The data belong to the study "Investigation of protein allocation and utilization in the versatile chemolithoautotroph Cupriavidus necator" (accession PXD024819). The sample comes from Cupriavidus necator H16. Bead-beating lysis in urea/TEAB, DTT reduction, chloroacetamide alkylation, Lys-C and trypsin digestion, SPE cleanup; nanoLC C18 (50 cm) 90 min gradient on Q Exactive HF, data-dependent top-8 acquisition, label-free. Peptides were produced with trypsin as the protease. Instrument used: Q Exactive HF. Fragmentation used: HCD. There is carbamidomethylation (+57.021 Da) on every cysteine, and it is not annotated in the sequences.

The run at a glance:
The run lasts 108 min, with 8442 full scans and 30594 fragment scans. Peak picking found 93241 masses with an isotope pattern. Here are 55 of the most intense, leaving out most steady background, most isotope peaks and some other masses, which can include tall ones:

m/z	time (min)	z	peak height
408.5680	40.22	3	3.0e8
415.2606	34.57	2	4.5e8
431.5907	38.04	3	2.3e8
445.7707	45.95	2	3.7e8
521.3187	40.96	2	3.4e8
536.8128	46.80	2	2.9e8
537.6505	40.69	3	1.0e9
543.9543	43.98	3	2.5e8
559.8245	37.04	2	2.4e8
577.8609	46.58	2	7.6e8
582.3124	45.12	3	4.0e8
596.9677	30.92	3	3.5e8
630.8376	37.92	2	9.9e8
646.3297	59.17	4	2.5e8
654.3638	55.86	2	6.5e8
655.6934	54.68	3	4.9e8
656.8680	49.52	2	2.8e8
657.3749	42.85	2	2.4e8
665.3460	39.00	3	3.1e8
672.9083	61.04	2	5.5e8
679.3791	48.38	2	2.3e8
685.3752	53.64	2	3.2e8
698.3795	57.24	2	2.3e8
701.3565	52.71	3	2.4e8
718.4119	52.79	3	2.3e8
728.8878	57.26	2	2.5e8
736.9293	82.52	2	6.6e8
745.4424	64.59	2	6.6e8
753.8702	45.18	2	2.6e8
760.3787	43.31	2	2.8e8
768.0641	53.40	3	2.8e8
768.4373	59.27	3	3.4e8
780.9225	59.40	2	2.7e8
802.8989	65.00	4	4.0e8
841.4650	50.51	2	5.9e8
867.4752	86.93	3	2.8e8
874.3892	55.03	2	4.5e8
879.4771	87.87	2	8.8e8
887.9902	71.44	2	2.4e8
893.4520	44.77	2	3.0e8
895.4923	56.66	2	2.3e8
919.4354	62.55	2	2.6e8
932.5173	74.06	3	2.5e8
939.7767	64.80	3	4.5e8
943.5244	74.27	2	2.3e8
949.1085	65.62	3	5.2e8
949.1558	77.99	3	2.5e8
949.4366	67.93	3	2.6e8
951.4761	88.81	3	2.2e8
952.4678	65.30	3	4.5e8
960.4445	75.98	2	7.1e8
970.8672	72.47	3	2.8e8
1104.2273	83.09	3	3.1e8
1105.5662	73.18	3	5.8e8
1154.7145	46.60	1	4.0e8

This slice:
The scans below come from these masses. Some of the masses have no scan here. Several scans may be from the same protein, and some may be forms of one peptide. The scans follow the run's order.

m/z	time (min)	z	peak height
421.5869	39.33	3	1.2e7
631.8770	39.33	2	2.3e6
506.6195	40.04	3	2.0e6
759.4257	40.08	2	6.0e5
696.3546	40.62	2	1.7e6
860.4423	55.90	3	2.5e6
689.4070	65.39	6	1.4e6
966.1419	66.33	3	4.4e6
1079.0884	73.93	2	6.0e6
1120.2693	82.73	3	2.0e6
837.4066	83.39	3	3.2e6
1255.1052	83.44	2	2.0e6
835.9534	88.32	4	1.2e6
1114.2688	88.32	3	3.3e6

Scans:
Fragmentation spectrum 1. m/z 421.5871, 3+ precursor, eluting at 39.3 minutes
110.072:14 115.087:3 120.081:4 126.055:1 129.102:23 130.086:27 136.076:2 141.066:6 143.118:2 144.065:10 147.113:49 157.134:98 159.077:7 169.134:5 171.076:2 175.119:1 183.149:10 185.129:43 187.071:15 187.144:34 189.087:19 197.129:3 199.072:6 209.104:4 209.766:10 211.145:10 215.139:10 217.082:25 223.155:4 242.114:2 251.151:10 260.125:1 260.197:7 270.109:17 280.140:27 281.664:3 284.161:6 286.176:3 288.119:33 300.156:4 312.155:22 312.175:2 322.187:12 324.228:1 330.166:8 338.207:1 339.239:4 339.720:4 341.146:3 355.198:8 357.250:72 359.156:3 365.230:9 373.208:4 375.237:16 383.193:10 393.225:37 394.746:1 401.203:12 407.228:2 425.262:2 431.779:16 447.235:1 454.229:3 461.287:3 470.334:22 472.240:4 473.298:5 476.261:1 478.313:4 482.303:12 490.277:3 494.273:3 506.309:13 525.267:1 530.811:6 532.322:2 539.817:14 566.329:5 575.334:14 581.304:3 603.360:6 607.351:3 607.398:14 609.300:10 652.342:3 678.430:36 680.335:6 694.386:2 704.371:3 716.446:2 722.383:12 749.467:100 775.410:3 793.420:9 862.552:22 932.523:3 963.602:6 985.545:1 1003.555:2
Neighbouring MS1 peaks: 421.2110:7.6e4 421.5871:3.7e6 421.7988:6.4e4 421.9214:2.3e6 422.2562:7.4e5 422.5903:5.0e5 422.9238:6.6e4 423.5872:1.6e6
Top candidate: LADTIAAHLPIK
Posterior probability: 0.99
From: Lon protease (lon, Q0KBK2)
Identified fragments: {"y1": 147.113, "y2": 260.197, "y3": 357.250, "y4": 470.334, "y5": 607.398, "y6": 678.430, "y6++": 339.720, "y7": 749.467, "y7++": 375.237, "y8": 862.552, "y8++": 431.779, "y9": 963.602, "y9++": 482.303, "y10++": 539.817, "y11++": 575.334, "b2": 185.129, "b3": 300.156, "b4": 401.203, "b8": 793.420, "b10": 1003.555, "y1-H2O": 129.102, "y1-NH3": 130.086, "y3-H2O": 339.239, "y9-H2O++": 473.298, "y10-H2O++": 530.811, "y11-H2O++": 566.329, "b4-H2O": 383.193, "b8-H2O": 775.410, "b10-H2O": 985.545, "a2": 157.134, "a4": 373.208, "internal-AD-CO": 159.077, "internal-LP-CO": 183.149, "internal-AD": 187.071, "internal-TI-CO": 187.144, "internal-DT-CO": 189.087, "internal-TI-H2O": 197.129, "internal-DT-H2O": 199.072, "internal-AH": 209.104, "internal-LP": 211.145, "internal-TI": 215.139, "internal-DT": 217.082, "internal-HL-CO": 223.155, "internal-HL": 251.151, "internal-ADT-H2O": 270.109, "internal-AAH": 280.140, "internal-TIA": 286.176, "internal-ADT": 288.119, "internal-DTI-H2O": 312.155, "internal-AHL": 322.187, "internal-LPI": 324.228, "internal-DTI": 330.166, "internal-IAAH": 393.225, "internal-HLPI": 461.287, "imm. H": 110.072}

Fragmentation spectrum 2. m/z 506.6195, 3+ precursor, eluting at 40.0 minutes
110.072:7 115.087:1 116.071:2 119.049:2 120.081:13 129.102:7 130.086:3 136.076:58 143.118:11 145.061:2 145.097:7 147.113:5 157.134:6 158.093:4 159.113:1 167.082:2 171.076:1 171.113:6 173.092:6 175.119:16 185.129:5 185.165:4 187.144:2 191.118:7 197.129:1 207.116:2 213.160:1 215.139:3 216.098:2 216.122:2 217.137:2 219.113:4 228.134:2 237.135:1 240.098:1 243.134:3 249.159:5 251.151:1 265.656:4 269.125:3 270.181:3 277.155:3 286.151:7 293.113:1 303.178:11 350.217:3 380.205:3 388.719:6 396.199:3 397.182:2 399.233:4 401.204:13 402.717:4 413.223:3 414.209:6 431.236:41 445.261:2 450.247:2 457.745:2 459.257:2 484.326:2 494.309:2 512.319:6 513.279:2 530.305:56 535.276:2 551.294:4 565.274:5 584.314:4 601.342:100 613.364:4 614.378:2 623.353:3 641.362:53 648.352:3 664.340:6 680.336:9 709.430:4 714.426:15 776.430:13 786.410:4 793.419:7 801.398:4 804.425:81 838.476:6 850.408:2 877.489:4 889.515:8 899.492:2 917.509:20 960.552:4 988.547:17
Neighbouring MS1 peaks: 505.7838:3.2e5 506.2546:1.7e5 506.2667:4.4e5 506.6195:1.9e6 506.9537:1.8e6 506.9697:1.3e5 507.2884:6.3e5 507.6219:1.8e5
Top candidate: ERILEYLAVQQR
Posterior probability: 0.99
From: Lon protease (lon, Q0KBK2)
Identified fragments: {"y1": 175.119, "y2": 303.178, "y3": 431.236, "y3++": 216.122, "y4": 530.305, "y4++": 265.656, "y5": 601.342, "y6": 714.426, "y7": 877.489, "b2": 286.151, "b3": 399.233, "b4": 512.319, "b5": 641.362, "b6": 804.425, "b6++": 402.717, "b7": 917.509, "b7++": 459.257, "b8": 988.547, "y1-NH3": 158.093, "y3-H2O": 413.223, "y3-NH3": 414.209, "y4-NH3": 513.279, "y5-NH3": 584.314, "b2-NH3": 269.125, "b3-H2O++": 191.118, "b4-H2O": 494.309, "b5-H2O": 623.353, "b6-H2O": 786.410, "b7-H2O": 899.492, "a4": 484.326, "a5": 613.364, "a6": 776.430, "a7": 889.515, "a8": 960.552, "internal-AV-CO": 143.118, "internal-LA-CO": 157.134, "internal-AV": 171.113, "internal-LA": 185.129, "internal-LE-CO": 215.139, "internal-VQ": 228.134, "internal-LE": 243.134, "internal-YL-CO": 249.159, "internal-YL": 277.155, "internal-EY": 293.113, "imm. Y": 136.076}

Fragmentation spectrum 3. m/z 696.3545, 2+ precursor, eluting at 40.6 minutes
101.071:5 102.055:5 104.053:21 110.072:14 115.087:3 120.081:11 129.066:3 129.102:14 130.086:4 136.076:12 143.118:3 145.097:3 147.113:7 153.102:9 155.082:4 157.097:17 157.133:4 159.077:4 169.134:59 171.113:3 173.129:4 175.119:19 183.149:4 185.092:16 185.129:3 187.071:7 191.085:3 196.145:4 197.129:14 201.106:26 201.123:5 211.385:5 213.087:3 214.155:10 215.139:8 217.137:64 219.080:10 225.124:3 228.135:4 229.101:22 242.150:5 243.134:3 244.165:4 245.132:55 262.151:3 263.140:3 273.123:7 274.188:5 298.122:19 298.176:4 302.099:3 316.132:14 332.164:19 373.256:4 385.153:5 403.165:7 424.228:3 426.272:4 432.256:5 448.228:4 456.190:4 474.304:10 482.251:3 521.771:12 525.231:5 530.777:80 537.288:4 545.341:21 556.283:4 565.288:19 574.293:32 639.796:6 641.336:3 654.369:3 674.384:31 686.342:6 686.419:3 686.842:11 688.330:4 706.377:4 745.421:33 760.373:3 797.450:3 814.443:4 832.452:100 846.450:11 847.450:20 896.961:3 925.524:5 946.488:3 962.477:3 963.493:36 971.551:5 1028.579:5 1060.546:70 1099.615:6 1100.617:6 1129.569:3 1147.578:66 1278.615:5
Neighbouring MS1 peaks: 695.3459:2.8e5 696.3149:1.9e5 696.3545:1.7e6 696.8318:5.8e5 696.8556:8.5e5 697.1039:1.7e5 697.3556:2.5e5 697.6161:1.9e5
Top candidate: LMSPMSAEATVVR
Posterior probability: 0.99
From: Lon protease (lon, Q0KBK2)
Identified fragments: {"y1": 175.119, "y2": 274.188, "y3": 373.256, "y4": 474.304, "y5": 545.341, "y6": 674.384, "y7": 745.421, "y8": 832.452, "y9": 963.493, "y9++": 482.251, "y10": 1060.546, "y10++": 530.777, "y11": 1147.578, "y11++": 574.293, "y12": 1278.615, "b2": 245.132, "b3": 332.164, "y8-H2O": 814.443, "y10-H2O++": 521.771, "y11-H2O": 1129.569, "y11-H2O++": 565.288, "a2": 217.137, "internal-SP-CO": 157.097, "internal-SA": 159.077, "internal-TV-CO": 173.129, "internal-SP": 185.092, "internal-MS-CO": 191.085, "internal-PM-CO": 201.106, "internal-TV": 201.123, "internal-MS": 219.080, "internal-PM": 229.101, "internal-MSP-H2O": 298.122, "internal-MSP": 316.132, "internal-SPMS": 403.165, "imm. E": 102.055, "imm. M": 104.053}

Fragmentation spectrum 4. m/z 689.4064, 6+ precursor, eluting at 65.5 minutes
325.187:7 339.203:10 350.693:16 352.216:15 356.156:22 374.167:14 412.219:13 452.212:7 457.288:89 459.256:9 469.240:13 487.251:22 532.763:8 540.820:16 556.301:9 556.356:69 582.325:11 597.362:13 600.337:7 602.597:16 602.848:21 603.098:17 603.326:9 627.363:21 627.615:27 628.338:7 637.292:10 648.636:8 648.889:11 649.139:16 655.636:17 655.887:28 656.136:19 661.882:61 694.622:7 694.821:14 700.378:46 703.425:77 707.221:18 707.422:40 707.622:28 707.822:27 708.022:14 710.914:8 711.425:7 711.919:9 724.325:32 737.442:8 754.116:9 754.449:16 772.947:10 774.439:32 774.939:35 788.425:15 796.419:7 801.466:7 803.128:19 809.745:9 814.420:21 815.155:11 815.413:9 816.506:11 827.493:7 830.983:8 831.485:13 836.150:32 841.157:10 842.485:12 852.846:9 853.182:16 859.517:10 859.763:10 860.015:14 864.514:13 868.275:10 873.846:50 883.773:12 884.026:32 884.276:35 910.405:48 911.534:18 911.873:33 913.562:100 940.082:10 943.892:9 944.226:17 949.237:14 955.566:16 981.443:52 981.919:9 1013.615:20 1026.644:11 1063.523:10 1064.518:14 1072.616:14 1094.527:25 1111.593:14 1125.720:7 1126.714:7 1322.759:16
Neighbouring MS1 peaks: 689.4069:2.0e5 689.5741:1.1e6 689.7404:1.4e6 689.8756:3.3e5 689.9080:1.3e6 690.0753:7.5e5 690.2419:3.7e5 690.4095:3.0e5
Top candidate: SGTQLLPAEPIRLPLLPLRDVVVFPHM(ox)VIPLFVGRPK
Posterior probability: 0.90
From: Lon protease (lon, Q0KBK2)
Identified fragments: {"y4": 457.288, "y5": 556.356, "y6": 703.425, "y6++": 352.216, "y7": 816.506, "y8": 913.562, "y9": 1026.644, "y10": 1125.720, "b4": 374.167, "b5": 487.251, "b6": 600.337, "b4-H2O": 356.156, "b5-H2O": 469.240, "b6-H2O": 582.325, "a5": 459.256, "y10 isotope": 1126.714}

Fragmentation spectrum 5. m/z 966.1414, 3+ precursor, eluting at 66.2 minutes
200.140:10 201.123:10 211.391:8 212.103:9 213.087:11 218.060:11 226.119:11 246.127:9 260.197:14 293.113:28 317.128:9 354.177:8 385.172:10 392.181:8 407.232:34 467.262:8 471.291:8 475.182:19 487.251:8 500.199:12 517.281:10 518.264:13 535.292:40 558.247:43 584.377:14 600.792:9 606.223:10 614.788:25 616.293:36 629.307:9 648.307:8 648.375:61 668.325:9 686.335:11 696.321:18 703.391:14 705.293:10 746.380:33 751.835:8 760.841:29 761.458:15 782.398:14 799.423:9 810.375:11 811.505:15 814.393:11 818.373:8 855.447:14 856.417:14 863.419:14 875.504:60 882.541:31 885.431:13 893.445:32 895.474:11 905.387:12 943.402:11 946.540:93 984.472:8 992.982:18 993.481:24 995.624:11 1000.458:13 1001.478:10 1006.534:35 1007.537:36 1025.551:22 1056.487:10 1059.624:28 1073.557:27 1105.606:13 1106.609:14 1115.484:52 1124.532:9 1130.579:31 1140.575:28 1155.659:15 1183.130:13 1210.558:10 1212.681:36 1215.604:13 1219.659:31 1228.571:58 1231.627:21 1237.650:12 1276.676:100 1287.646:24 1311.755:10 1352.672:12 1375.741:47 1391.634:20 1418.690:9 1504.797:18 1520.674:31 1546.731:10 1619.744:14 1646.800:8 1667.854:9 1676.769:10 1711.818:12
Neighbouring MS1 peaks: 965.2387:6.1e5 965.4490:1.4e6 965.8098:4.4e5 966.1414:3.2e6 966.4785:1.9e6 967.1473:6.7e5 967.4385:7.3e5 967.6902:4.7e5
Top candidate: TAAKDEPTADDLYEVGCIANILQM(ox)LK picked at isotope +1
Posterior probability: 0.99
From: Lon protease (lon, Q0KBK2)
Identified fragments: {"y2": 260.197, "y3": 407.232, "y4": 535.292, "y5": 648.375, "y6": 761.458, "y7": 875.504, "y8": 946.540, "y9": 1059.624, "y10": 1219.659, "y11": 1276.676, "y12": 1375.741, "y13": 1504.797, "y14": 1667.854, "y20++": 1140.575, "b5": 487.251, "b6": 616.293, "b8": 814.393, "b9": 885.431, "b10": 1000.458, "b11": 1115.484, "b11++": 558.247, "b12": 1228.571, "b12++": 614.788, "b13": 1391.634, "b13++": 696.321, "b14": 1520.674, "b14++": 760.841, "b15": 1619.744, "b15++": 810.375, "b16": 1676.769, "b21++": 1124.532, "y4-CH4SO": 471.291, "y4-H2O": 517.281, "y4-NH3": 518.264, "y5-CH4SO": 584.377, "y7-CH4SO": 811.505, "y8-CH4SO": 882.541, "y9-CH4SO": 995.624, "y10-CH4SO": 1155.659, "y11-CH4SO": 1212.681, "b3-H2O": 226.119, "b12-H2O": 1210.558, "b14-H2O++": 751.835, "internal-AK": 200.140, "internal-GC": 218.060, "internal-YE": 293.113, "internal-VGC": 317.128, "internal-PTAD": 385.172, "internal-DLY": 392.181, "internal-PTADD": 500.199}

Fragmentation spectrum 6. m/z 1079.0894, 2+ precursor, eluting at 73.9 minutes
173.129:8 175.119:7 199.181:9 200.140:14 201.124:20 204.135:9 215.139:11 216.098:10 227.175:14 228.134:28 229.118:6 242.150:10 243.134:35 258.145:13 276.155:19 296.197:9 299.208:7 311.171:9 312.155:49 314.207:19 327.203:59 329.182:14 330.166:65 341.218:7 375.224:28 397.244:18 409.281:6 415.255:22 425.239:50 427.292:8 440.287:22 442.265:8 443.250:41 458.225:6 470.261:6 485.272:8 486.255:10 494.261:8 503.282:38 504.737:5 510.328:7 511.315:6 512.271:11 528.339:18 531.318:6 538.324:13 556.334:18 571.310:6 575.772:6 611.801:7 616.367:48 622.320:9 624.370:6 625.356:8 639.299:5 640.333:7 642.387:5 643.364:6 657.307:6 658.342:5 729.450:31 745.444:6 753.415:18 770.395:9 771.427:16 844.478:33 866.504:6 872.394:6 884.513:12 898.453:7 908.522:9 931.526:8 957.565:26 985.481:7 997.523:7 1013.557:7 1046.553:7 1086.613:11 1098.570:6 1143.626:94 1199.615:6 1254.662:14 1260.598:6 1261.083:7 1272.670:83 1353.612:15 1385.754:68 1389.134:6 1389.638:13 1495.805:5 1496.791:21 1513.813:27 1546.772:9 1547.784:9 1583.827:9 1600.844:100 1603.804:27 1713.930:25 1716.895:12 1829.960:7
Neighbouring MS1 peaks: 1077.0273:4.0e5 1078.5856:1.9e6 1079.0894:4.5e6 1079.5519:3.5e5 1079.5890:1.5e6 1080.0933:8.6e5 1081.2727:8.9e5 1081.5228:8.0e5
Top candidate: LESLLSQLEGEIDILQVEK picked at isotope +1
Posterior probability: 0.99
From: Lon protease (lon, Q0KBK2)
Identified fragments: {"y2": 276.155, "y3": 375.224, "y4": 503.282, "y5": 616.367, "y6": 729.450, "y7": 844.478, "y8": 957.565, "y9": 1086.613, "y10": 1143.626, "y11": 1272.670, "y12": 1385.754, "y13": 1513.813, "y14": 1600.844, "y15": 1713.930, "b2": 243.134, "b3": 330.166, "b4": 443.250, "b5": 556.334, "b6": 643.364, "b7": 771.427, "b8": 884.513, "b9": 1013.557, "b11": 1199.615, "y2-H2O": 258.145, "y4-H2O": 485.272, "y4-NH3": 486.255, "y11-H2O": 1254.662, "y13-H2O": 1495.805, "y13-NH3": 1496.791, "y14-NH3": 1583.827, "b3-H2O": 312.155, "b4-H2O": 425.239, "b5-H2O": 538.324, "b6-H2O": 625.356, "b7-H2O": 753.415, "b8-H2O": 866.504, "a2": 215.139, "a4": 415.255, "a5": 528.339, "internal-SL-CO": 173.129, "internal-LL-CO": 199.181, "internal-QV-CO": 200.140, "internal-SL": 201.124, "internal-SQ": 216.098, "internal-LL": 227.175, "internal-QV": 228.134, "internal-ID": 229.118, "internal-QL": 242.150, "internal-SLL-H2O": 296.197, "internal-LSQ-H2O": 311.171, "internal-SLL": 314.207, "internal-LSQ": 329.182, "internal-LQV": 341.218, "internal-LLSQ": 442.265, "internal-SQLE": 458.225, "internal-DILQ": 470.261}

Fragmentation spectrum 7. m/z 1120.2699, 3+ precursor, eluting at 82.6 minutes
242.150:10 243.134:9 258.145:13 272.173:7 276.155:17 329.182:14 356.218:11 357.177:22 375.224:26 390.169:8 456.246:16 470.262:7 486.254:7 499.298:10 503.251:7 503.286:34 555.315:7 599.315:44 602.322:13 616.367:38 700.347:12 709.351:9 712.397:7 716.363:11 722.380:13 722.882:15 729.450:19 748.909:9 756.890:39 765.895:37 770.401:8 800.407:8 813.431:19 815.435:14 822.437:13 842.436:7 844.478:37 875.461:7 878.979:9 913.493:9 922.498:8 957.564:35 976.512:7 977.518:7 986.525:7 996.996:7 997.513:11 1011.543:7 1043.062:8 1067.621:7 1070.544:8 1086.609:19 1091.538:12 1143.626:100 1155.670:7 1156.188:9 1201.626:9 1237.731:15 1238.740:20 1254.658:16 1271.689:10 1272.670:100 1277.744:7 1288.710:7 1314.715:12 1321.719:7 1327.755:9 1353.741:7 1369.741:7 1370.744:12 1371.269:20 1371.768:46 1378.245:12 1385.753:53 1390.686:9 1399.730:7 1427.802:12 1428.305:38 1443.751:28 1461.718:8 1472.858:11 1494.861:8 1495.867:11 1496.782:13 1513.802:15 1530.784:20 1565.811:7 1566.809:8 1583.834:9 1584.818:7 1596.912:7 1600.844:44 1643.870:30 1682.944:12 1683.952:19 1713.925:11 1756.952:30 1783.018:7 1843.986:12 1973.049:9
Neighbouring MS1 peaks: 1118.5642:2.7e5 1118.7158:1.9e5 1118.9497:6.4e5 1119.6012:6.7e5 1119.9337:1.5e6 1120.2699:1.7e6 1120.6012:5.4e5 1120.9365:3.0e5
Top candidate: ILEM(ox)VNVTERLESLLSQLEGEIDILQVEK picked at isotope +2
Posterior probability: 0.99
From: Lon protease (lon, Q0KBK2)
Identified fragments: {"y2": 276.155, "y3": 375.224, "y4": 503.286, "y5": 616.367, "y6": 729.450, "y7": 844.478, "y8": 957.564, "y9": 1086.609, "y10": 1143.626, "y11": 1272.670, "y12": 1385.753, "y13": 1513.802, "y14": 1600.844, "y15": 1713.925, "y22++": 1271.689, "y24++": 1378.245, "y27++": 1565.811, "b3": 356.218, "b4": 503.251, "b5": 602.322, "b6": 716.363, "b7": 815.435, "b10": 1201.626, "b11": 1314.715, "b12": 1443.751, "b12++": 722.380, "b13": 1530.784, "b13++": 765.895, "b14": 1643.870, "b14++": 822.437, "b15": 1756.952, "b15++": 878.979, "b16": 1843.986, "b16++": 922.498, "b17++": 986.525, "b18++": 1043.062, "y2-H2O": 258.145, "y4-NH3": 486.254, "y11-H2O": 1254.658, "y13-NH3": 1496.782, "b13-H2O++": 756.890, "b14-H2O++": 813.431, "b16-H2O++": 913.493, "b17-H2O++": 977.518, "internal-QL": 242.150, "internal-LE": 243.134, "internal-LSQ": 329.182, "internal-QVE": 357.177, "internal-LEM(ox)": 390.169, "internal-DILQ": 470.262, "b12++ isotope": 722.882}

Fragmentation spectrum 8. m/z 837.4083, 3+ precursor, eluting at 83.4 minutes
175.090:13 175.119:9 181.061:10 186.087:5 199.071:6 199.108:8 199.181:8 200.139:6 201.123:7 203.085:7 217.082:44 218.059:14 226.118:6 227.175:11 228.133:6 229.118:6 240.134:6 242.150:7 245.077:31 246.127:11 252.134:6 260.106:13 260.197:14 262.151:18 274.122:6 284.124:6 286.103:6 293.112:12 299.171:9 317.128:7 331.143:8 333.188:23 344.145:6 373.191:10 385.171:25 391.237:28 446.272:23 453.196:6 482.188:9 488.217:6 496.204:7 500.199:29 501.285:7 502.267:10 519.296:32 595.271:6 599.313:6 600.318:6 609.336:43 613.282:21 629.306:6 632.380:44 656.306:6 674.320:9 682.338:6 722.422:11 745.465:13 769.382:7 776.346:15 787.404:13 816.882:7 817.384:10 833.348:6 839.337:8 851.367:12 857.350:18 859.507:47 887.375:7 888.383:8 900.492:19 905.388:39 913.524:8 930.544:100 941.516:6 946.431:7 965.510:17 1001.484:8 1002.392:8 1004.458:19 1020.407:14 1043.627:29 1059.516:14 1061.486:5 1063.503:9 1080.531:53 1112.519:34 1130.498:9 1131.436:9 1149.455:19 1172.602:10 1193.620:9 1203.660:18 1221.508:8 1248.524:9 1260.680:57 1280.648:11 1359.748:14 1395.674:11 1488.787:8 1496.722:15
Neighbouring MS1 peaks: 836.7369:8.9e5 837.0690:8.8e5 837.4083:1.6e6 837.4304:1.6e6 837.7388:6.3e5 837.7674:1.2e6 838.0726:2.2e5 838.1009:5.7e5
Top candidate: DEPTADDLYEVGCIANILQMLK picked at isotope +2
Posterior probability: 0.99
From: Lon protease (lon, Q0KBK2)
Identified fragments: {"y2": 260.197, "y3": 391.237, "y4": 519.296, "y5": 632.380, "y6": 745.465, "y7": 859.507, "y8": 930.544, "y9": 1043.627, "y10": 1203.660, "y11": 1260.680, "y12": 1359.748, "y13": 1488.787, "b2": 245.077, "b8": 857.350, "b9": 1020.407, "b10": 1149.455, "b11": 1248.524, "y4-H2O": 501.285, "y4-NH3": 502.267, "y8-NH3": 913.524, "b5-H2O": 496.204, "b8-H2O": 839.337, "a2": 217.082, "internal-IAN": 299.171, "internal-VGC": 317.128, "internal-GCI": 331.143, "internal-DDL": 344.145, "internal-LQM": 373.191, "internal-PTAD": 385.171, "internal-PTADD": 500.199, "internal-PTADDL": 613.282}

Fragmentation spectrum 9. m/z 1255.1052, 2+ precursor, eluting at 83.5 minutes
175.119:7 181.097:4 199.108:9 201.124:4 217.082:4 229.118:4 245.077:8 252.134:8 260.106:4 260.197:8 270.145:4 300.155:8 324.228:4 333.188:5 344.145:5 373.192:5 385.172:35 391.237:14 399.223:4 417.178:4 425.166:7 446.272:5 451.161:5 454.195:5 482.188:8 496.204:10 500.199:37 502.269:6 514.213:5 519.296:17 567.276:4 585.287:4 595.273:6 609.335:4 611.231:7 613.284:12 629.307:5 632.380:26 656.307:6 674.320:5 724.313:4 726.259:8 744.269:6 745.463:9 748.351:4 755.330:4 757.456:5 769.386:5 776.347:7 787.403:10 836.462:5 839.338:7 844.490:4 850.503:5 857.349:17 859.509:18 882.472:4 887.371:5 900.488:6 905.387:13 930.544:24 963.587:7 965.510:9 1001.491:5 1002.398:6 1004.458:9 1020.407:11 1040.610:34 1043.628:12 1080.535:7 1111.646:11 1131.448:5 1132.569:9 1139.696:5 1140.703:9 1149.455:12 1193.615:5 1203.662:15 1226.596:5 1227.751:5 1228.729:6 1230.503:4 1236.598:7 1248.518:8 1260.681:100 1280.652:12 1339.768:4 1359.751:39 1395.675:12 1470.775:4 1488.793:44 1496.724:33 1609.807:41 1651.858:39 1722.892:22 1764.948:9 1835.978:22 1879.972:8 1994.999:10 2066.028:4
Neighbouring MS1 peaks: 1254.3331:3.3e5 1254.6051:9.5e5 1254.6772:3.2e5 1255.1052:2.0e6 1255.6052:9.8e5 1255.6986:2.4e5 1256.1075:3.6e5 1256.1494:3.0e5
Top candidate: DEPTADDLYEVGCIANILQMLK picked at isotope +1
Posterior probability: 0.99
From: Lon protease (lon, Q0KBK2)
Identified fragments: {"y2": 260.197, "y3": 391.237, "y4": 519.296, "y5": 632.380, "y6": 745.463, "y7": 859.509, "y8": 930.544, "y9": 1043.628, "y10": 1203.662, "y11": 1260.681, "y12": 1359.751, "y13": 1488.793, "y14": 1651.858, "y15": 1764.948, "y16": 1879.972, "y17": 1994.999, "y18": 2066.028, "y20++": 1132.569, "b2": 245.077, "b5": 514.213, "b7": 744.269, "b8": 857.349, "b9": 1020.407, "b10": 1149.455, "b11": 1248.518, "y4-NH3": 502.269, "y13-H2O": 1470.775, "b4-H2O": 425.166, "b5-H2O": 496.204, "b6-H2O": 611.231, "b7-H2O": 726.259, "b8-H2O": 839.338, "b9-H2O": 1002.398, "b10-H2O": 1131.448, "a2": 217.082, "internal-PT-H2O": 181.097, "internal-PT": 199.108, "internal-DL-CO": 201.124, "internal-DL": 229.118, "internal-PTA-H2O": 252.134, "internal-QM": 260.106, "internal-PTA": 270.145, "internal-DDL": 344.145, "internal-LQM": 373.192, "internal-PTAD": 385.172, "internal-PTADD": 500.199, "internal-PTADDL": 613.284}

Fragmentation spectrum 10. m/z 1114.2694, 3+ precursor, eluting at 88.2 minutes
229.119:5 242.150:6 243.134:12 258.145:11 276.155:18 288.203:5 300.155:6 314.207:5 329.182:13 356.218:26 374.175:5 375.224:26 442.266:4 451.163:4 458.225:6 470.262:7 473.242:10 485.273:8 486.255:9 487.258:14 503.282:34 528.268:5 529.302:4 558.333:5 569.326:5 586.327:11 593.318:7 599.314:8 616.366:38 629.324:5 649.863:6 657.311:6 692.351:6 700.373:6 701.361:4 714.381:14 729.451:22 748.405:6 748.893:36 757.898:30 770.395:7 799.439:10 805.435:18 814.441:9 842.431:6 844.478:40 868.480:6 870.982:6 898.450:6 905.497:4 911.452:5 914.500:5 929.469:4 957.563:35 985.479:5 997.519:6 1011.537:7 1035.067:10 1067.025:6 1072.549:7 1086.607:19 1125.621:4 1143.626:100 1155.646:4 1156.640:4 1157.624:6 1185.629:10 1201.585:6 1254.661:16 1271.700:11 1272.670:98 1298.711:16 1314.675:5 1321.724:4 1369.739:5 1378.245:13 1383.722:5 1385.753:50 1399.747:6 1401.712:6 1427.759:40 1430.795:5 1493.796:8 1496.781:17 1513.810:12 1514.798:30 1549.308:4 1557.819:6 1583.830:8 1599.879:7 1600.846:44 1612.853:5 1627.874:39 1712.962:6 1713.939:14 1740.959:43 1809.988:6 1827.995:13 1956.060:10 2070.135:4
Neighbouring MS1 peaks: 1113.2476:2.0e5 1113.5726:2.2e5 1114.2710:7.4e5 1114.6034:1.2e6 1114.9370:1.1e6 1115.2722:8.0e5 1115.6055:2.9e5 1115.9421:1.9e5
Top candidate: ILEMVNVTERLESLLSQLEGEIDILQVEK
Posterior probability: 0.99
From: Lon protease (lon, Q0KBK2)
Identified fragments: {"y2": 276.155, "y3": 375.224, "y4": 503.282, "y5": 616.366, "y6": 729.451, "y7": 844.478, "y8": 957.563, "y9": 1086.607, "y10": 1143.626, "y11": 1272.670, "y12": 1385.753, "y13": 1513.810, "y14": 1600.846, "y15": 1713.939, "y20++": 1156.640, "y24++": 1378.245, "y27++": 1557.819, "b3": 356.218, "b4": 487.258, "b5": 586.327, "b6": 700.373, "b7": 799.439, "b10": 1185.629, "b10++": 593.318, "b11": 1298.711, "b11++": 649.863, "b12": 1427.759, "b12++": 714.381, "b13": 1514.798, "b13++": 757.898, "b14": 1627.874, "b14++": 814.441, "b15": 1740.959, "b15++": 870.982, "b16": 1827.995, "b16++": 914.500, "b17": 1956.060, "b18++": 1035.067, "y2-H2O": 258.145, "y4-H2O": 485.273, "y4-NH3": 486.255, "y10-H2O": 1125.621, "y11-H2O": 1254.661, "y13-H2O++": 748.405, "y14-NH3": 1583.830, "y24-NH3++": 1369.739, "y27-NH3++": 1549.308, "b13-H2O": 1496.781, "b13-H2O++": 748.893, "b14-H2O++": 805.435, "b16-H2O": 1809.988, "b16-H2O++": 905.497, "a5": 558.333, "a14": 1599.879, "a15": 1712.962, "internal-ID": 229.119, "internal-QL": 242.150, "internal-LE": 243.134, "internal-LEG": 300.155, "internal-SLL": 314.207, "internal-LSQ": 329.182, "internal-LEM": 374.175, "internal-LLSQ": 442.266, "internal-SQLE": 458.225, "internal-DILQ": 470.262, "internal-LEMV": 473.242}

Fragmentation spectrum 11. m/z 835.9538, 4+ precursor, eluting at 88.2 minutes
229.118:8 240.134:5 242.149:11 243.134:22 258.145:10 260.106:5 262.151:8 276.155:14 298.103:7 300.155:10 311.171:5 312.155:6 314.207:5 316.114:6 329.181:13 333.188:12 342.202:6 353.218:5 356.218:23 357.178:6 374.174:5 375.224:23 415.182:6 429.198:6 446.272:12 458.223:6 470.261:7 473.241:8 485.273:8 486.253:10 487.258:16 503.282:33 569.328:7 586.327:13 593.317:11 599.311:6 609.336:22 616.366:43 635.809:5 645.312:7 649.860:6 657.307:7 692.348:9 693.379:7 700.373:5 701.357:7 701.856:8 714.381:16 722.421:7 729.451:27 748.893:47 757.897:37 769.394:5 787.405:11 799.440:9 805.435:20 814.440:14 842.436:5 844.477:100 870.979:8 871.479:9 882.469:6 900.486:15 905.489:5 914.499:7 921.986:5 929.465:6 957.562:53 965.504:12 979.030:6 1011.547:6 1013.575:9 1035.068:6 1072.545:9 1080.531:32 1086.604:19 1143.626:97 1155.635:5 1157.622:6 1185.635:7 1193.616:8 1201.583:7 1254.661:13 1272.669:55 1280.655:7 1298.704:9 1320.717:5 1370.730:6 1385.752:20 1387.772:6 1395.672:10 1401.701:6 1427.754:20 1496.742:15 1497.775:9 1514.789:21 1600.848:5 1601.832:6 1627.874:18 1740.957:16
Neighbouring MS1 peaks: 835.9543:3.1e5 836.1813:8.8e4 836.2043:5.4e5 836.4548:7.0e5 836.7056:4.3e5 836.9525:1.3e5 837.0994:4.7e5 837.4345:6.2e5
Same neutral mass as scan 10, in a different charge state and at about the same time. The peaks in common include that scan's y6, y7, y8, y9, y10, y11, y12 and y14.
Top candidate: ILEMVNVTERLESLLSQLEGEIDILQVEK
Posterior probability: 0.99
From: Lon protease (lon, Q0KBK2)
Identified fragments: {"y2": 276.155, "y3": 375.224, "y4": 503.282, "y5": 616.366, "y6": 729.451, "y7": 844.477, "y8": 957.562, "y9": 1086.604, "y10": 1143.626, "y11": 1272.669, "y12": 1385.752, "y12++": 693.379, "y14": 1600.848, "b3": 356.218, "b4": 487.258, "b5": 586.327, "b6": 700.373, "b7": 799.440, "b8": 900.486, "b10": 1185.635, "b10++": 593.317, "b11": 1298.704, "b11++": 649.860, "b12": 1427.754, "b12++": 714.381, "b13": 1514.789, "b13++": 757.897, "b14": 1627.874, "b14++": 814.440, "b15": 1740.957, "b15++": 870.979, "b16++": 914.499, "b18++": 1035.068, "y2-H2O": 258.145, "y4-H2O": 485.273, "y4-NH3": 486.253, "y11-H2O": 1254.661, "b8-H2O": 882.469, "b13-H2O++": 748.893, "b14-H2O++": 805.435, "b16-H2O++": 905.489, "internal-ID": 229.118, "internal-QL": 242.149, "internal-LE": 243.134, "internal-EGE-H2O": 298.103, "internal-LEG": 300.155, "internal-LSQ-H2O": 311.171, "internal-SLL": 314.207, "internal-EGE": 316.114, "internal-LSQ": 329.181, "internal-IDI": 342.202, "internal-QVE": 357.178, "internal-LEM": 374.174, "internal-GEID": 415.182, "internal-LEGE": 429.198, "internal-SQLE": 458.223, "internal-DILQ": 470.261, "internal-LEMV": 473.241, "b15++ isotope": 871.479}

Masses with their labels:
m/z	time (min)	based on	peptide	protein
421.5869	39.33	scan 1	LADTIAAHLPIK	lon
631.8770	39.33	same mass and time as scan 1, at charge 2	LADTIAAHLPIK	lon
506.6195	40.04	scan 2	ERILEYLAVQQR	lon
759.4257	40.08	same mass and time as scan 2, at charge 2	ERILEYLAVQQR	lon
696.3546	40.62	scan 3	LMSPMSAEATVVR	lon
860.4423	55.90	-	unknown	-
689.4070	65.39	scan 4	SGTQLLPAEPIRLPLLPLRDVVVFPHM(ox)VIPLFVGRPK	lon
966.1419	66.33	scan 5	TAAKDEPTADDLYEVGCIANILQM(ox)LK picked at isotope +1	lon
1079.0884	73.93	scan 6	LESLLSQLEGEIDILQVEK picked at isotope +1	lon
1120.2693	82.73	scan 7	ILEM(ox)VNVTERLESLLSQLEGEIDILQVEK picked at isotope +2	lon
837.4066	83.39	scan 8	DEPTADDLYEVGCIANILQMLK picked at isotope +2	lon
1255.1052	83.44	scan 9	DEPTADDLYEVGCIANILQMLK picked at isotope +1	lon
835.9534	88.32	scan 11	ILEMVNVTERLESLLSQLEGEIDILQVEK	lon
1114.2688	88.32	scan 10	ILEMVNVTERLESLLSQLEGEIDILQVEK	lon

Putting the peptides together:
- Scans 1, 2, 3, 4, 5, 6, 7, 8, 9, 10 and 11: 8 peptides of Lon protease (lon, Q0KBK2). These scans cover residues 3-39, 61-86, 169-180, 187-215, 283-295 and 335-346 of its 804 residues.